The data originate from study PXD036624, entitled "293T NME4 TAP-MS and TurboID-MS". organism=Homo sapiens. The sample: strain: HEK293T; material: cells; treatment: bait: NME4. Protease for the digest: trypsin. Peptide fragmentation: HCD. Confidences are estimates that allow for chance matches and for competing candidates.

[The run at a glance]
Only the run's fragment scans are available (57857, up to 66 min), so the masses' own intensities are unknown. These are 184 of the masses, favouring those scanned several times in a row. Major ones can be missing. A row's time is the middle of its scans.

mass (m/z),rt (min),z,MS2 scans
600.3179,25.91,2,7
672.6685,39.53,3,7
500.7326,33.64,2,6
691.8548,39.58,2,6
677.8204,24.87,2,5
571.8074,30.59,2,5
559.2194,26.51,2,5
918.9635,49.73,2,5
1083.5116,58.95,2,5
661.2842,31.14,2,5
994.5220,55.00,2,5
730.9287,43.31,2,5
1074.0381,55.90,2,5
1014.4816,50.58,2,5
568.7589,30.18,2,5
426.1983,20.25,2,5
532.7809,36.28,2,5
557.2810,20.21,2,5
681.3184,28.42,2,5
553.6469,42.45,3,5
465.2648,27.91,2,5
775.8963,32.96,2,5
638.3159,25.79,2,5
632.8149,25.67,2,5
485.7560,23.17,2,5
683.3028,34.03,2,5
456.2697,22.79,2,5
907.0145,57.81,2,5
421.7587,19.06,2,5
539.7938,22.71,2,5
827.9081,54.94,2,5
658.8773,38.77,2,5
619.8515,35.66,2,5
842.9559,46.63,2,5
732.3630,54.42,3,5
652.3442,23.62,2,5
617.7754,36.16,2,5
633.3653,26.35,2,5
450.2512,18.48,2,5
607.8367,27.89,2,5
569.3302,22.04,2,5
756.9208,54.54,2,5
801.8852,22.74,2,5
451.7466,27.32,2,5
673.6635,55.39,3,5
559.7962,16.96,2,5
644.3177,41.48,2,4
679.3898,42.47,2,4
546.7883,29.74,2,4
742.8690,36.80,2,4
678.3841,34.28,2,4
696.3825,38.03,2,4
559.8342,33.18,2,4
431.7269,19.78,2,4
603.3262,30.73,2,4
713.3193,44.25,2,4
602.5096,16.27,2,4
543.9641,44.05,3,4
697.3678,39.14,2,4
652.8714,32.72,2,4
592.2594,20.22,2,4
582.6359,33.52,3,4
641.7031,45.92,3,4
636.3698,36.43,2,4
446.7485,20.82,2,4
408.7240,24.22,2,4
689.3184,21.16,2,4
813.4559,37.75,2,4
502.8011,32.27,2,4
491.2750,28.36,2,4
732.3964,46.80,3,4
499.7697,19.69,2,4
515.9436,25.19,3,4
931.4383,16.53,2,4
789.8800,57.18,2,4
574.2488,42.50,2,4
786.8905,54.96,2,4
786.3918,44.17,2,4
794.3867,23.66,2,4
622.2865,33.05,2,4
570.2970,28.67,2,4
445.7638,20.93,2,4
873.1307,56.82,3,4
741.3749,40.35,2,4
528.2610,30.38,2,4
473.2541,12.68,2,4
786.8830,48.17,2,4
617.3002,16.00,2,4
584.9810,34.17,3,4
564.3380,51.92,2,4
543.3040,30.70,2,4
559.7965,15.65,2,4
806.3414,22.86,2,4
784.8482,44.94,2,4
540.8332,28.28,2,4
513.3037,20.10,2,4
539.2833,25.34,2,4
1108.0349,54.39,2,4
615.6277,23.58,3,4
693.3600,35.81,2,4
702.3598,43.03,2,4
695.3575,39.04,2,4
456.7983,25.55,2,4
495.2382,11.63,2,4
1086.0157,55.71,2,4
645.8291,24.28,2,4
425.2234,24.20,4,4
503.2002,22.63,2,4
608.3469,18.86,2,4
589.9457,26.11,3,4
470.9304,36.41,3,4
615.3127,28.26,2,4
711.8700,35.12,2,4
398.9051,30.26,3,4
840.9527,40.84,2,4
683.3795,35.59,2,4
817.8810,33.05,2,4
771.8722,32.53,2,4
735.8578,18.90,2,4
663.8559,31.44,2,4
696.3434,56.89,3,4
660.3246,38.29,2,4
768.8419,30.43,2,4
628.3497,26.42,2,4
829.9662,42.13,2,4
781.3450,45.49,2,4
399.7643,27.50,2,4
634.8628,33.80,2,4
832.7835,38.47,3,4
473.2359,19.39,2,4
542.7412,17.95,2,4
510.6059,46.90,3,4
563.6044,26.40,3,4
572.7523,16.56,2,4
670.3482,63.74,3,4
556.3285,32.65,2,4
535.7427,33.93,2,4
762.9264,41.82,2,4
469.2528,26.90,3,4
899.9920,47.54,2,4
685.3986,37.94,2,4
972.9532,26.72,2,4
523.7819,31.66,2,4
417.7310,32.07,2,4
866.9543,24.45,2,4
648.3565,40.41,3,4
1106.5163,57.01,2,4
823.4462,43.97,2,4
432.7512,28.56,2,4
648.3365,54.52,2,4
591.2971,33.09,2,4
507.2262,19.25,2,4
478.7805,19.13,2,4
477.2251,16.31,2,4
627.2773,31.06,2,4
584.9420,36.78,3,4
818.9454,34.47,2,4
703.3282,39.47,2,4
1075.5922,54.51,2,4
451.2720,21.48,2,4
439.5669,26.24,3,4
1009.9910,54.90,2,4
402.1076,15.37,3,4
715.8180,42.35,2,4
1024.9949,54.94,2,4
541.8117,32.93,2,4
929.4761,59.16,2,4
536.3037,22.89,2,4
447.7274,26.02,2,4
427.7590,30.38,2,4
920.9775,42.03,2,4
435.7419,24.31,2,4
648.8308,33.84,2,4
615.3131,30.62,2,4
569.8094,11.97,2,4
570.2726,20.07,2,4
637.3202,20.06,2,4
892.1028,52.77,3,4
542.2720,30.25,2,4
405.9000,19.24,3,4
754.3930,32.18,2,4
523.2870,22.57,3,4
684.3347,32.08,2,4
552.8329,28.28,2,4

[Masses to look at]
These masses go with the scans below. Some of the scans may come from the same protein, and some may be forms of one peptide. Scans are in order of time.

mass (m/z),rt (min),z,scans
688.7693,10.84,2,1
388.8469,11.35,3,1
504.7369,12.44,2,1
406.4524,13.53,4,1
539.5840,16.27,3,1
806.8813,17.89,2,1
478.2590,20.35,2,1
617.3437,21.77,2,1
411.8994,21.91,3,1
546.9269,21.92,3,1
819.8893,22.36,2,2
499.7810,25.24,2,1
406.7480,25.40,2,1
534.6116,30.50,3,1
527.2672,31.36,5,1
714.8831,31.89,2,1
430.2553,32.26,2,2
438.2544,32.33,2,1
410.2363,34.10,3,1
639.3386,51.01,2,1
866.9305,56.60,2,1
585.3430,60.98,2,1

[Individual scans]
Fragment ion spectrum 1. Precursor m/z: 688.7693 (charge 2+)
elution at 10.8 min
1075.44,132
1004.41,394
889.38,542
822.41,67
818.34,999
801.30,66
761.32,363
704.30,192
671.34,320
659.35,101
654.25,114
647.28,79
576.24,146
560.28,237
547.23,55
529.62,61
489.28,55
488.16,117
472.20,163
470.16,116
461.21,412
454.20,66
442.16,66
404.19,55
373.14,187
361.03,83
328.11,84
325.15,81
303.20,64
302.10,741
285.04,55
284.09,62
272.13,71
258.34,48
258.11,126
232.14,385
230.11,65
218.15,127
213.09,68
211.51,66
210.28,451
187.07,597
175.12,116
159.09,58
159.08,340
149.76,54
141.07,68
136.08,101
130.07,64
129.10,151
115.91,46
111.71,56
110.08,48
Rank 1: DADADAGGGADGGDGR (99%)
Peak labels:
818.34: y10
302.10: b3
187.07: b2
889.38: y11
461.21: y5
1004.41: y12
232.14: y2
761.32: y9
159.08: a2
704.30: y8
373.14: b4
576.24: y6
1075.44: y13
258.11: int. ADA
488.16: b5
175.12: y1
470.16: b5-H2O
647.28: y7
801.30: b10
284.09: b3-H2O
404.19: y4

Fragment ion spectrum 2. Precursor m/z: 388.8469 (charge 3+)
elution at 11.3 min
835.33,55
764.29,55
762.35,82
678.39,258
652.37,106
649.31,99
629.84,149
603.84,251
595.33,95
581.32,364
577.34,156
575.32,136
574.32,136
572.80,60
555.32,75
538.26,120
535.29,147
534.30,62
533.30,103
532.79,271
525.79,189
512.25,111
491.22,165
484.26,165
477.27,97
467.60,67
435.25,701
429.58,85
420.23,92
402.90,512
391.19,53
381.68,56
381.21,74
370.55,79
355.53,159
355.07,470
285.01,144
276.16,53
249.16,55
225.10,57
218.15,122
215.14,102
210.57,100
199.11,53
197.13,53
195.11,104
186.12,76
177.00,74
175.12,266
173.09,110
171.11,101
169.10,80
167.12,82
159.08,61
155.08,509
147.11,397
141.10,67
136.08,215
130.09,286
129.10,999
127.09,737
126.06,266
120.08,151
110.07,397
Rank 1: VSSESHFSER (90%)
Peak labels:
110.07: imm(H)
175.12: y1
120.08: imm(F)
538.26: y4
762.35: y6
169.10: b2-H2O
381.68: y6^2
391.19: y3

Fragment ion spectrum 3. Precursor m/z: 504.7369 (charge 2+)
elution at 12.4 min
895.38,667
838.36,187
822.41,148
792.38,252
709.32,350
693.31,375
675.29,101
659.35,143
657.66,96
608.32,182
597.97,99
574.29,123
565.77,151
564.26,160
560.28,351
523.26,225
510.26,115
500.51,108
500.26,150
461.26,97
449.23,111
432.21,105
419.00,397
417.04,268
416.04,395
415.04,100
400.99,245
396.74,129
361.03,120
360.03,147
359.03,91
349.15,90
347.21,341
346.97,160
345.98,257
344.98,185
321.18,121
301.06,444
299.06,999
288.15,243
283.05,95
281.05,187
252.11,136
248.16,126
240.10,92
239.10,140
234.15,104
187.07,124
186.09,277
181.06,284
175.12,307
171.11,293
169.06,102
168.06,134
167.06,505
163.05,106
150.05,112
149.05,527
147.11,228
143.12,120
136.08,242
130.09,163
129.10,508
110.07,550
Rank 1: LGEGEGSMTK (99%)
Peak labels:
895.38: y9
129.10: y1-H2O
709.32: y7
171.11: b2
147.11: y1
523.26: y5
838.36: y8
130.09: y1-NH3
248.16: y2
143.12: a2

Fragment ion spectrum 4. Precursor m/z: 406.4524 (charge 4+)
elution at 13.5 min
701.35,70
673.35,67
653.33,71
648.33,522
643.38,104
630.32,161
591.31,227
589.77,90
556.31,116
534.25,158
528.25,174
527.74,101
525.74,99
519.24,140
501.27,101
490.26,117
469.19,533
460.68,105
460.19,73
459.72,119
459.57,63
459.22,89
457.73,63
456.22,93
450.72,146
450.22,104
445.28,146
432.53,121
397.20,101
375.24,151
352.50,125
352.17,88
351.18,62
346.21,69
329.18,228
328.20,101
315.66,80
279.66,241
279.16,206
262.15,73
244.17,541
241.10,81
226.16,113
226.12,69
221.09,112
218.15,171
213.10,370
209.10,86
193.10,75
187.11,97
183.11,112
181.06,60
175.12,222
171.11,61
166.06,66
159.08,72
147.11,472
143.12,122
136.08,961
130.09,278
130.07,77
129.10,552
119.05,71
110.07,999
Rank 1: DNDHSRPDIQVQAK (90%)
Peak labels:
110.07: imm(H)
129.10: y1-H2O
469.19: b8^2
147.11: y1
130.09: y1-NH3
329.18: y3-NH3
218.15: y2
445.28: y4
556.31: y5-NH3
460.68: b8-NH3^2
328.20: y3-H2O
525.74: b9^2
456.22: int. SRPD
589.77: b10^2
460.19: b8-H2O^2
346.21: y3

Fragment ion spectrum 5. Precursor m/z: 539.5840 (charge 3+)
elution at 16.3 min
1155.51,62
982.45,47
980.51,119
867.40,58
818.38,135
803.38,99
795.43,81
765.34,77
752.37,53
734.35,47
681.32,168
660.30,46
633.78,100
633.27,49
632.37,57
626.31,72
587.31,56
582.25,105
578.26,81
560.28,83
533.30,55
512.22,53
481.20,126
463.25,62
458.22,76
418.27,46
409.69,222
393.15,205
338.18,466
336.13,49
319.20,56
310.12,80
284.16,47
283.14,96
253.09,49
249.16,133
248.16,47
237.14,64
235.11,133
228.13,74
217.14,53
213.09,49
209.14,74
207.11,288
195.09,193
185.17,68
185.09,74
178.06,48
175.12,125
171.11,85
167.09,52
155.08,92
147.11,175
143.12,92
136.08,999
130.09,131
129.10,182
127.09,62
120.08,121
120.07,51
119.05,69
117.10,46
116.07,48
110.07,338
Rank 1: YAVQYDNHYTNTK (99%)
Peak labels:
136.08: imm(Y)
110.07: imm(H)
207.11: a2
129.10: y1-H2O
147.11: y1
235.11: b2
130.09: y1-NH3
633.78: y10-NH3^2
578.26: y9^2
626.31: y5
463.25: y4
1155.51: y9
116.07: y2-NH3^2
248.16: y2

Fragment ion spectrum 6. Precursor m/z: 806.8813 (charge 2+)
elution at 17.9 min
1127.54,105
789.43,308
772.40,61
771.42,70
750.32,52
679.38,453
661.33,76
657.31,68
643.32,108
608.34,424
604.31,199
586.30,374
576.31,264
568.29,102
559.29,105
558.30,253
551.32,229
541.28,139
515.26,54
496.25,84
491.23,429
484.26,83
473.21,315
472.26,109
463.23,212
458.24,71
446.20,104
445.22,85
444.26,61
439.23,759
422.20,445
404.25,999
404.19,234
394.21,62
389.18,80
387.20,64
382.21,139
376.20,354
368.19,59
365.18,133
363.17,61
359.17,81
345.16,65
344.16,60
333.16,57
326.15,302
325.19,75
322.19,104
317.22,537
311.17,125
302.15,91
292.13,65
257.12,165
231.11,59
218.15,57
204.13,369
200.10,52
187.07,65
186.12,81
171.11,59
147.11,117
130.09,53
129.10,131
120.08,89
Compared with scan 3, this peptide measures about 604.29 Da heavier. Shared peaks include that scan's b2 and y1. Moved by the same mass: that scan's y5 to 1127.54 (y10 here).
Rank 1: LGEGEGSMTKEEFAK (90%)
Peak labels:
129.10: y1-H2O
147.11: y1
1127.54: y10
120.08: imm(F)
657.31: y12^2
171.11: b2
218.15: y2
130.09: y1-NH3

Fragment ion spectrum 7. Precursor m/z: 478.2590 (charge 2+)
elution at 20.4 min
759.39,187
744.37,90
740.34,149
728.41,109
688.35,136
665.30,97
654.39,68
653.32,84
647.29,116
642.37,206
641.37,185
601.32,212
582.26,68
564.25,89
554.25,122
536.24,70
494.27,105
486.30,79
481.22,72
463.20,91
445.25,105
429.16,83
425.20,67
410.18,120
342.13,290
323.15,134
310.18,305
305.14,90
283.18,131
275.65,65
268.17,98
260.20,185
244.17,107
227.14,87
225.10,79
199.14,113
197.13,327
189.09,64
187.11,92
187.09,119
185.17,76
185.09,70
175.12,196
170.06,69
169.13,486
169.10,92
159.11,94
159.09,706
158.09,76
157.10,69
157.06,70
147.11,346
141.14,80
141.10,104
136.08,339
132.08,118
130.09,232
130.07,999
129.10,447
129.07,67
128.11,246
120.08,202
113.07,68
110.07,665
Rank 1: [+26.0157]-VAASPEDIK (85%)
Peak labels:
169.13: a2
129.10: y1-H2O
147.11: y1
197.13: b2
342.13: int. PED
130.09: y1-NH3
601.32: y5
759.39: y7
260.20: y2
688.35: y6
268.17: b3
429.16: int. SPED

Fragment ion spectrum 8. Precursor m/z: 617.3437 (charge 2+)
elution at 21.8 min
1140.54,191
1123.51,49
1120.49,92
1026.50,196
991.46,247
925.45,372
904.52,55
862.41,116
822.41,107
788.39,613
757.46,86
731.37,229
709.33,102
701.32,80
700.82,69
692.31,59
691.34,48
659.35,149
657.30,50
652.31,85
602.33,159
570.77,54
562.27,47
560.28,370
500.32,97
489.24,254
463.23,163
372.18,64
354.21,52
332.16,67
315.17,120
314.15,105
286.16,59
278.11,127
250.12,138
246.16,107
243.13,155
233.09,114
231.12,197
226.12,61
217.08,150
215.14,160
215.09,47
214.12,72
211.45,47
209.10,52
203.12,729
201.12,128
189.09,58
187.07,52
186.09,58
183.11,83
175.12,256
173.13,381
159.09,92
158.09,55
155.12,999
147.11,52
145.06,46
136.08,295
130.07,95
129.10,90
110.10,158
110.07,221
Rank 1: SELFSGLPQKK (90%)
Peak labels:
217.08: b2
500.32: y4
129.10: y1-H2O
757.46: y7
189.09: a2
904.52: y8
147.11: y1

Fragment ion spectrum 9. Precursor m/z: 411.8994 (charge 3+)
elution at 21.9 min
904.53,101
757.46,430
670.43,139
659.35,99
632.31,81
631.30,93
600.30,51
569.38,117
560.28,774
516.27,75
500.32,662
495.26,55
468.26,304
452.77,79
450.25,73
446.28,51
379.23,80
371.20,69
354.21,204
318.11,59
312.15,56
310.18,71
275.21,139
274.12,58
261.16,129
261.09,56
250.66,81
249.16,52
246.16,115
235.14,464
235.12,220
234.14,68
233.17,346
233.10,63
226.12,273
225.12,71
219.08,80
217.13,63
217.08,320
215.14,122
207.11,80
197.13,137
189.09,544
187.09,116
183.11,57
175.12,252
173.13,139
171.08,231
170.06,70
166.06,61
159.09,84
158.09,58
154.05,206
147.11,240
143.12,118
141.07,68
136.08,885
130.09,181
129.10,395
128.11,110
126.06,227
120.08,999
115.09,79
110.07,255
The same neutral mass as scan 8, at another charge and at about the same time. The peaks in common include scan 8's b2, y1, y4, y7 and y8.
Rank 1: SELFSGLPQKK (99%)
Peak labels:
120.08: imm(F)
500.32: y4
189.09: a2
757.46: y7
129.10: y1-H2O
217.08: b2
147.11: y1
354.21: int. PQK
130.09: y1-NH3
670.43: y6
275.21: y2
904.53: y8
250.66: y4^2
379.23: y7^2
452.77: y8^2

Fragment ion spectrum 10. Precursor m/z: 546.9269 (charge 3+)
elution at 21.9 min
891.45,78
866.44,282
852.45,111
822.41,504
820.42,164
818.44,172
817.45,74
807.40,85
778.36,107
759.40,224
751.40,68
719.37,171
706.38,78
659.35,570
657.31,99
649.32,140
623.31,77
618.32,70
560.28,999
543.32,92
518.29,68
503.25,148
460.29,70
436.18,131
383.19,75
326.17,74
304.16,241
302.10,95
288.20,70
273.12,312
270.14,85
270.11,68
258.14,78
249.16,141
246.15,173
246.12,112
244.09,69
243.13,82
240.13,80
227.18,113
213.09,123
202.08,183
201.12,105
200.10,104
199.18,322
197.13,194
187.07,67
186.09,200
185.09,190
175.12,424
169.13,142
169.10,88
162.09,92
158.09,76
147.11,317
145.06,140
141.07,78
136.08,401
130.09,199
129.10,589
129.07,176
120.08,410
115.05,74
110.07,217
Against scan 6, this peptide measures about 26.01 Da heavier. Shared peaks include scan 6's y1 and y12^2. Moved by the same mass: scan 6's b2 to 197.13.
Rank 1: [+26.0157]-LGEGEGSMTKEEFAK (75%)
Peak labels:
129.10: y1-H2O
120.08: imm(F)
147.11: y1
130.09: y1-NH3
197.13: b2
169.13: a2
852.45: y7
201.12: y2-NH3
657.31: y12^2
623.31: y5
383.19: b4
326.17: b3
751.40: y6

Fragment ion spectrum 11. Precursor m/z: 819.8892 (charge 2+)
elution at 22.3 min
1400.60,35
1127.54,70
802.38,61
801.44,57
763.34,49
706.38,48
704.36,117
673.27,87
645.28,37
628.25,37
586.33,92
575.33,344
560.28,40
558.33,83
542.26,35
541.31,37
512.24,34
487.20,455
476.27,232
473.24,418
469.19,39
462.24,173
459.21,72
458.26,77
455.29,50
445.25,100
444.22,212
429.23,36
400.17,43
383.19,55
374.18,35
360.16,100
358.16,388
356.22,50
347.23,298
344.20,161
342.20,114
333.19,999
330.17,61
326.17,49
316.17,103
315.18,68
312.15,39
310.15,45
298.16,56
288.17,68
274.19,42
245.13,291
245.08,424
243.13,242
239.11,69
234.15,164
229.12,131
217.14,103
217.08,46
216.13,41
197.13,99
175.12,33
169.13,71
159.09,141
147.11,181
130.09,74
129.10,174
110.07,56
Rank 1: [+26.0157]-LGEGEGSMTKEEFAK (25%)
Peak labels:
147.11: y1
129.10: y1-H2O
197.13: b2
130.09: y1-NH3
169.13: a2
1127.54: y10
383.19: b4
326.17: b3
512.24: b5

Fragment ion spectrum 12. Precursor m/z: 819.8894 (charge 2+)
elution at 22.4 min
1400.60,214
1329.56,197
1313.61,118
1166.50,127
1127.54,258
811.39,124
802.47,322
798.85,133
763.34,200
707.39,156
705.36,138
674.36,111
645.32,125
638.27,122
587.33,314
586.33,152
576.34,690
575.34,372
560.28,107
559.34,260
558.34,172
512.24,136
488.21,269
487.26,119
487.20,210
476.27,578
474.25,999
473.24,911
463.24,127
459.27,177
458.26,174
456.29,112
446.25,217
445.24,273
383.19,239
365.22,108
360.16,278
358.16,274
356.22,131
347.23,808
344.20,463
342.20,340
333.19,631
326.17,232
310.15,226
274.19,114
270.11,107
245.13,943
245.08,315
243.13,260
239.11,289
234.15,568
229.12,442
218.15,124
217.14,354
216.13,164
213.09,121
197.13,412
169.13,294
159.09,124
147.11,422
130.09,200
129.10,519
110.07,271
Relative to scan 6, this peptide measures about 26.02 Da heavier. Shared peaks include that scan's y1, y2 and y10. Moved by the same mass: that scan's b2 to 197.13.
Rank 1: [+26.0157]-LGEGEGSMTKEEFAK (60%)
Peak labels:
129.10: y1-H2O
147.11: y1
197.13: b2
169.13: a2
1127.54: y10
383.19: b4
326.17: b3
130.09: y1-NH3
512.24: b5
811.39: p-NH3^2
218.15: y2
638.27: b7-H2O
1313.61: y12
365.22: y3

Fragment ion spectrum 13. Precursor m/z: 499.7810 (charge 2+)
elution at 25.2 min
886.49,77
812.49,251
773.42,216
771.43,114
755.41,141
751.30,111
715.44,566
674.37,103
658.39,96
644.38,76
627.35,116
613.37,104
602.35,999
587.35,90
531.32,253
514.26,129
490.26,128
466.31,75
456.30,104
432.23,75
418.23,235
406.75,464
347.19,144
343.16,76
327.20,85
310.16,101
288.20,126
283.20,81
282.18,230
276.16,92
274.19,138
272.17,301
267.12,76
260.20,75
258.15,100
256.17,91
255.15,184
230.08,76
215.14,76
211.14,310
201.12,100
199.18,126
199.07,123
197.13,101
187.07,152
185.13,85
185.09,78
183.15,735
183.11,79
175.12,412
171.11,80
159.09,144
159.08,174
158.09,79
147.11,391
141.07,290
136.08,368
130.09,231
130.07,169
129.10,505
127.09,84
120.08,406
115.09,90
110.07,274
Rank 1: ADPLALAAEK (99%)
Peak labels:
602.35: y6
715.44: y7
129.10: y1-H2O
406.75: y8^2
147.11: y1
531.32: y5
812.49: y8
418.23: y4
130.09: y1-NH3
282.18: int. PLA
159.08: a2
187.07: b2
347.19: y3
258.15: y2-H2O
276.16: y2
256.17: int. ALA
327.20: int. ALAA
466.31: int. PLALA

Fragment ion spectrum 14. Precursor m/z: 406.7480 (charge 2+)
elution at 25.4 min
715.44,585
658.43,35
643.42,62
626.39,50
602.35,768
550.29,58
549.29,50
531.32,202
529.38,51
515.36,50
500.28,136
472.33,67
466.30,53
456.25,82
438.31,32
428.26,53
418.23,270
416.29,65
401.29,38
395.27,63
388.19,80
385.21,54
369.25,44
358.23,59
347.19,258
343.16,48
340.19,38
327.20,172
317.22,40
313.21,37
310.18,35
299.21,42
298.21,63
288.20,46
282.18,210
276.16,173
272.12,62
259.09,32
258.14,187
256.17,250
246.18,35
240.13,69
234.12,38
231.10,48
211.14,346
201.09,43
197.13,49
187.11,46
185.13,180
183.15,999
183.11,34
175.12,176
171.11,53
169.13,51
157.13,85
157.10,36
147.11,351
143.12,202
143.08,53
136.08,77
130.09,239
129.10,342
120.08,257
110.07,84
Relative to scan 13, this peptide measures about 186.07 Da lighter. Recurring here: scan 13's y1, y2, y3, y4, y5, y6 and y7.
Rank 1: PLALAAEK (99%)
Peak labels:
183.15: a2
602.35: y6
715.44: y7
147.11: y1
211.14: b2
129.10: y1-H2O
418.23: y4
347.19: y3
256.17: int. ALA
130.09: y1-NH3
282.18: b3
531.32: y5
258.14: y2-H2O
185.13: int. LA
276.16: y2
327.20: int. ALAA
157.13: int. LA-CO
395.27: b4
298.21: int. LAL
272.12: int. AAE
358.23: y7^2
385.21: int. LAAE
143.08: int. AA
466.30: b5
369.25: int. LALA
201.09: int. AE
438.31: a5

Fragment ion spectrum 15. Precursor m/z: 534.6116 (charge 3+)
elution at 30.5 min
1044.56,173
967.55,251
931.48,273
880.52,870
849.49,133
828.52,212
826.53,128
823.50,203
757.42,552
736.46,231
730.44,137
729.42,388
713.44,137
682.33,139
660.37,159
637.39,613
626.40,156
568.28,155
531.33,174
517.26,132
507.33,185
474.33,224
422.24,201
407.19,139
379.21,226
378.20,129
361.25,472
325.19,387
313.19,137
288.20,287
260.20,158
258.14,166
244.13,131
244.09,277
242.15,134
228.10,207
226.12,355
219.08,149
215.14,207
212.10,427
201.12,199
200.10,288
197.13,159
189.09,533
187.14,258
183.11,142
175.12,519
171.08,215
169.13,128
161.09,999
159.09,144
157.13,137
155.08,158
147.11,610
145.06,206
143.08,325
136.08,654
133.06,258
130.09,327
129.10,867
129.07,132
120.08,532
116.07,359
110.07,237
Rank 1: GGMGAALLSDPDKIEK (90%)
Peak labels:
129.10: y1-H2O
147.11: y1
729.42: y6
130.09: y1-NH3
931.48: y8
1044.56: y9
258.14: y2-H2O

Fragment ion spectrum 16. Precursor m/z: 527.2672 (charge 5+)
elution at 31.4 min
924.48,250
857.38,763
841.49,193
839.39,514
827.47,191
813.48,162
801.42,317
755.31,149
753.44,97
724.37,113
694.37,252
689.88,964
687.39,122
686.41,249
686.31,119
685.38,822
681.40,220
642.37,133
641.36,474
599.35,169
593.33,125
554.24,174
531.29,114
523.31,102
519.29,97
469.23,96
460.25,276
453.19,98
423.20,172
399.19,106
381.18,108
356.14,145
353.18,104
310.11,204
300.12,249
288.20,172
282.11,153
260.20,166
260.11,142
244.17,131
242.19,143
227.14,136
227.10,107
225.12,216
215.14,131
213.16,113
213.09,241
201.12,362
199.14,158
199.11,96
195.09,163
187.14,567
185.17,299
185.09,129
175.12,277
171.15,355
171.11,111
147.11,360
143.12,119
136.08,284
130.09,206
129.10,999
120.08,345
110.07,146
Rank 1: GHDLMSNTPDSVPPEELKPYHIR (90%)
Peak labels:
689.88: y11^2
685.38: y5
641.36: y10^2
136.08: imm(Y)
175.12: y1
460.25: y11^3
300.12: int. PDS
310.11: b3
554.24: b5
423.20: b4
288.20: y2
195.09: b2
813.48: y6
282.11: int. PDS-H2O
755.31: b7
110.07: imm(H)
356.14: int. PEE
399.19: int. PDSV
469.23: int. PEEL

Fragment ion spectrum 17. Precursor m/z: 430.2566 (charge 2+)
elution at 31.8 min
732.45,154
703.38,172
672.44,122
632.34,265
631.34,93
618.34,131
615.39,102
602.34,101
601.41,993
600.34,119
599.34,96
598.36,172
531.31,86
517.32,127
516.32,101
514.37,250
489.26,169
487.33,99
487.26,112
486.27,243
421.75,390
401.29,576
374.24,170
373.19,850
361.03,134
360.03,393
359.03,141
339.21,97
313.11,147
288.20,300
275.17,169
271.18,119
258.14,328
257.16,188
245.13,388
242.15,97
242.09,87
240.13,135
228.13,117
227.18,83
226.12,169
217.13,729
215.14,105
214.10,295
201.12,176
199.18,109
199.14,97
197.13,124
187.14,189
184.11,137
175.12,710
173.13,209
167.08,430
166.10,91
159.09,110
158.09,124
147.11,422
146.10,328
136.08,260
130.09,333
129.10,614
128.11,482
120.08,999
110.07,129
Rank 1: [+26.0157]-FAQIVQK (90%)
Peak labels:
120.08: imm(F)
373.19: b3
217.13: a2
129.10: y1-H2O
147.11: y1
421.75: p-NH3^2
245.13: b2
130.09: y1-NH3
146.10: a1
258.14: y2-NH3
486.27: b4
257.16: y2-H2O
598.36: y5-NH3
374.24: y3
275.17: y2
615.39: y5
487.33: y4

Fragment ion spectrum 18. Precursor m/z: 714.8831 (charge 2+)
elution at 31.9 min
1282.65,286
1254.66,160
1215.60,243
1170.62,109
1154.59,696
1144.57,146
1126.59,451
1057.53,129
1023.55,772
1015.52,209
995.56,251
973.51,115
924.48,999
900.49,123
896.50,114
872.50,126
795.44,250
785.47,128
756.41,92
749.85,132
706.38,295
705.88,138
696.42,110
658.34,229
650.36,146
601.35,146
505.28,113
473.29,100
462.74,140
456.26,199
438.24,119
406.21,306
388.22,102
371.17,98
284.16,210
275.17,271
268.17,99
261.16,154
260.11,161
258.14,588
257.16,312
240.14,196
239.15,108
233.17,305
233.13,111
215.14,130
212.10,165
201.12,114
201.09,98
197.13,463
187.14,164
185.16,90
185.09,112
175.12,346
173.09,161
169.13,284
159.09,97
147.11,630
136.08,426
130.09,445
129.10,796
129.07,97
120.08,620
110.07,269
Rank 1: EGLRPLEEVMQK (99%)
Peak labels:
924.48: b8
129.10: y1-H2O
1023.55: b9
1154.59: b10
147.11: y1
258.14: y2-NH3
1126.59: a10
130.09: y1-NH3
257.16: y2-H2O
406.21: y3
1282.65: b11
275.17: y2
995.56: a9
795.44: b7
456.26: b4
260.11: int. MQ
1254.66: a11
650.36: y11^2
462.74: b8^2
705.88: p-H2O^2
973.51: y8
505.28: y4

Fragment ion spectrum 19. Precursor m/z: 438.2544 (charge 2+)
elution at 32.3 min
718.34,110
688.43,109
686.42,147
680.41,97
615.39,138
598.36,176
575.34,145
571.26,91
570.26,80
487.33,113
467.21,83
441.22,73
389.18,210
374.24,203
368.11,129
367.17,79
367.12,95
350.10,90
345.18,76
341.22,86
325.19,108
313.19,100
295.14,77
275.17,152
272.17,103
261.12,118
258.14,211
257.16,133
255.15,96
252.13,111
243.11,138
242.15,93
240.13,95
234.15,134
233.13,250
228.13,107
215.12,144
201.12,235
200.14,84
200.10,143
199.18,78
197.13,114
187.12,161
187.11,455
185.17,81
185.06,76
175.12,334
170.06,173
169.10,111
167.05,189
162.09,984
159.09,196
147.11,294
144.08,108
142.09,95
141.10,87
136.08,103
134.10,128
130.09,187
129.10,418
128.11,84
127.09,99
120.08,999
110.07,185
Against scan 17, this peptide measures about 16.00 Da heavier. Recurring here: scan 17's y1, y2, y3, y4 and y5. Moved by the same mass: that scan's b2 to 261.12, b3 to 389.18.
Rank 1: [+42.0106]-FAQIVQK (90%)
Peak labels:
120.08: imm(F)
162.09: a1
129.10: y1-H2O
147.11: y1
233.13: a2
258.14: y2-NH3
389.18: b3
374.24: y3
130.09: y1-NH3
598.36: y5-NH3
275.17: y2
686.42: y6
200.10: int. AQ
615.39: y5
243.11: b2-H2O
257.16: y2-H2O
261.12: b2
487.33: y4
228.13: int. VQ
313.19: int. AQI
242.15: int. QI
341.22: int. QIV
200.14: int. VQ-CO

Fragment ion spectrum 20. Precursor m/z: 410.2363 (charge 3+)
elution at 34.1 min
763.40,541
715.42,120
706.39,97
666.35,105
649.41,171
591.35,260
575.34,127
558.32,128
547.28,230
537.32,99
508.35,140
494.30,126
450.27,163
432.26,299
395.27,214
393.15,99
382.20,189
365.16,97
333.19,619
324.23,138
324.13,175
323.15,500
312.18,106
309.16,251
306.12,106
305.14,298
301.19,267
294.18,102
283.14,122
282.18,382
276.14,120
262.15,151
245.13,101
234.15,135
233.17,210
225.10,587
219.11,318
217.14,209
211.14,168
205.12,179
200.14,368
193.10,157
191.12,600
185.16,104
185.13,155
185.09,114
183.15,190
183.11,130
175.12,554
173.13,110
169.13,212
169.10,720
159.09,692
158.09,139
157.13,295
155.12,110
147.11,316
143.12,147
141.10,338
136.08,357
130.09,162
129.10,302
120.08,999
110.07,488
Rank 1: LAPALPAWPHR (99%)
Peak labels:
159.09: imm(W)
175.12: y1
763.40: y6
110.07: imm(H)
282.18: b3
157.13: a2
382.20: y6^2
205.12: y3^2
450.27: int. PALPA
185.13: b2
158.09: y1-NH3
312.18: y2
666.35: y5

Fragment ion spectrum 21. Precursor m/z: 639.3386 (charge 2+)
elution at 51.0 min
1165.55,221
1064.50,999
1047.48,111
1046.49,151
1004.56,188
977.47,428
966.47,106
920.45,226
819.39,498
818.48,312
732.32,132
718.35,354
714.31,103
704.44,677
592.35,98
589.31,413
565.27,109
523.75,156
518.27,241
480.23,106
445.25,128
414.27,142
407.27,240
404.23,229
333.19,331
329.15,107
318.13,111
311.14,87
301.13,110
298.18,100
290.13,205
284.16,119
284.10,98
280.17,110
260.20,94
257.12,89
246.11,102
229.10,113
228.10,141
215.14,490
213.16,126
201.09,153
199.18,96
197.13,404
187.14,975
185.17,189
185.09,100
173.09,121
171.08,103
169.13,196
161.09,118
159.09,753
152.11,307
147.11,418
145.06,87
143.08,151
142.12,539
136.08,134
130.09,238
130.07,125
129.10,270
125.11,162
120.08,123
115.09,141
Rank 1: AAMWNPSIFLK (99%)
Peak labels:
159.09: imm(W)
704.44: y6
147.11: y1
818.48: y7
129.10: y1-H2O
407.27: y3
130.09: y1-NH3
1004.56: y8
143.08: b2
115.09: a2
445.25: int. PSIF
120.08: imm(F)
260.20: y2

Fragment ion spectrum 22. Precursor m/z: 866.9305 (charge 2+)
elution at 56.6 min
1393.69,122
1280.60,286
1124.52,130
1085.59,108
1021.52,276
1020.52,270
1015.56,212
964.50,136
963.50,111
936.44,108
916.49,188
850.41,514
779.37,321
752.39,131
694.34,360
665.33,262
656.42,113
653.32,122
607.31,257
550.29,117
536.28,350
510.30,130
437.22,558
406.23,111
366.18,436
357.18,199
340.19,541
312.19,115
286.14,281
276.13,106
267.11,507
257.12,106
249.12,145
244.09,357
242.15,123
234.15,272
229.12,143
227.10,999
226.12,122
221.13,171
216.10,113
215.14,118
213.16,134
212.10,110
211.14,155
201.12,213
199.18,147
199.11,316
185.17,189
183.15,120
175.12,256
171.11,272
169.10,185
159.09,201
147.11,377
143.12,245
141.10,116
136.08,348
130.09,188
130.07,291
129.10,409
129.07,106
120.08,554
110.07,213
Rank 1: [+26.0157]-EALLGVQEDVDEYVK (90%)
Peak labels:
227.10: b2
340.19: b3
129.10: y1-H2O
147.11: y1
136.08: imm(Y)
199.11: a2
1280.60: y11
357.18: int. VQE
130.09: y1-NH3
752.39: y6
510.30: b5
1124.52: y9
653.32: y5
1393.69: y12
312.19: a3

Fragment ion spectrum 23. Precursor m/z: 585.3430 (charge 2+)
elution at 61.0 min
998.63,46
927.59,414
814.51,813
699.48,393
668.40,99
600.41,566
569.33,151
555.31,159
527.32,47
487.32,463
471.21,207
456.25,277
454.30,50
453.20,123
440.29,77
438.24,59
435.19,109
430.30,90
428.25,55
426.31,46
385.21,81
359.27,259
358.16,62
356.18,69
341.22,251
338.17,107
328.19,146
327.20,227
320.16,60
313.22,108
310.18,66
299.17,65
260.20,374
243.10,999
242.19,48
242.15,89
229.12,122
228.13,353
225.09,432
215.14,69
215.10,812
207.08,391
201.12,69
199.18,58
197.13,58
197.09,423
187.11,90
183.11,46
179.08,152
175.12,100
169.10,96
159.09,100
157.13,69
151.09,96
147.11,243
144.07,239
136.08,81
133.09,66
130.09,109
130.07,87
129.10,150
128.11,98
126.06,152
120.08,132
Rank 1: [+42.0106]-EALDVLGAVLK (80%)
Peak labels:
243.10: b2
814.51: y8
215.10: a2
600.41: y6
487.32: y5
225.09: b2-H2O
927.59: y9
699.48: y7
260.20: y2
228.13: int. GAV
359.27: y3
341.22: int. VLGA
147.11: y1
144.07: a1
471.21: b4
129.10: y1-H2O
328.19: a3
453.20: b4-H2O
229.12: int. LD
130.09: y1-NH3
338.17: b3-H2O
430.30: y4
242.15: int. LGA
385.21: int. DVLG
201.12: int. LD-CO
356.18: b3
242.19: y2-H2O
998.63: y10

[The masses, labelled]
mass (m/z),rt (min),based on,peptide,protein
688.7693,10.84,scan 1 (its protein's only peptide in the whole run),DADADAGGGADGGDGR,LAGE3 (rests on one peptide)
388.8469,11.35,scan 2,VSSESHFSER,LTN1
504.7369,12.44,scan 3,LGEGEGSMTK,SNX5 (or a close relative)
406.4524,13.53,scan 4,DNDHSRPDIQVQAK,RARS2
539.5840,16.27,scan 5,YAVQYDNHYTNTK,DUS2
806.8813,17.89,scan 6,LGEGEGSMTKEEFAK,SNX5
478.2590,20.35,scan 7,[+26.0157]-VAASPEDIK,MRPS27
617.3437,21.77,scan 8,SELFSGLPQKK,RARS2
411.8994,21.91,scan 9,SELFSGLPQKK,RARS2
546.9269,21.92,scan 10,[+26.0157]-LGEGEGSMTKEEFAK (uncertain),"SNX5, if the peptide is right"
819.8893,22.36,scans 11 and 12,[+26.0157]-LGEGEGSMTKEEFAK (uncertain),"SNX5, if the peptide is right"
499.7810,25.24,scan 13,ADPLALAAEK,ALDH1L2
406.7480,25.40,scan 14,PLALAAEK,ALDH1L2
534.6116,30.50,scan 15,GGMGAALLSDPDKIEK,DUS2
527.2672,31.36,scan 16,GHDLMSNTPDSVPPEELKPYHIR,DARS2
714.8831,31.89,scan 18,EGLRPLEEVMQK,DUS2
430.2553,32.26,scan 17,[+26.0157]-FAQIVQK,TIMM8B
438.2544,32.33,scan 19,[+42.0106]-FAQIVQK,TIMM8B
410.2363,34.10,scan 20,LAPALPAWPHR,NSUN5
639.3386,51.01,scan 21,AAMWNPSIFLK,DUS2
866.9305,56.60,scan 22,[+26.0157]-EALLGVQEDVDEYVK,RCN2
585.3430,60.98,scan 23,[+42.0106]-EALDVLGAVLK (uncertain),"MRPS27, if the peptide is right"

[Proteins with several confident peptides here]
- Scans 3 and 6: 2 peptides of Sorting nexin-5 (SNX5, Q9Y5X3). These scans cover residues 109-123 of its 404 residues. 1 of the peptides could also come from a close relative. Scans 10, 11 and 12 may belong here too.
- Scans 4, 8 and 9: 2 peptides of Probable arginine--tRNA ligase, mitochondrial (RARS2, Q5T160). These scans cover residues 53-66 and 116-126 of its 578 residues.
- Scans 5, 15, 18 and 21: 4 peptides of tRNA-dihydrouridine(20) synthase [NAD(P)+]-like (DUS2, Q9NX74). These scans cover residues 124-139, 244-266 and 270-282 of its 493 residues.
- Scans 13 and 14: 2 peptides of Mitochondrial 10-formyltetrahydrofolate dehydrogenase (ALDH1L2, Q3SY69). These scans cover residues 61-70 of its 923 residues.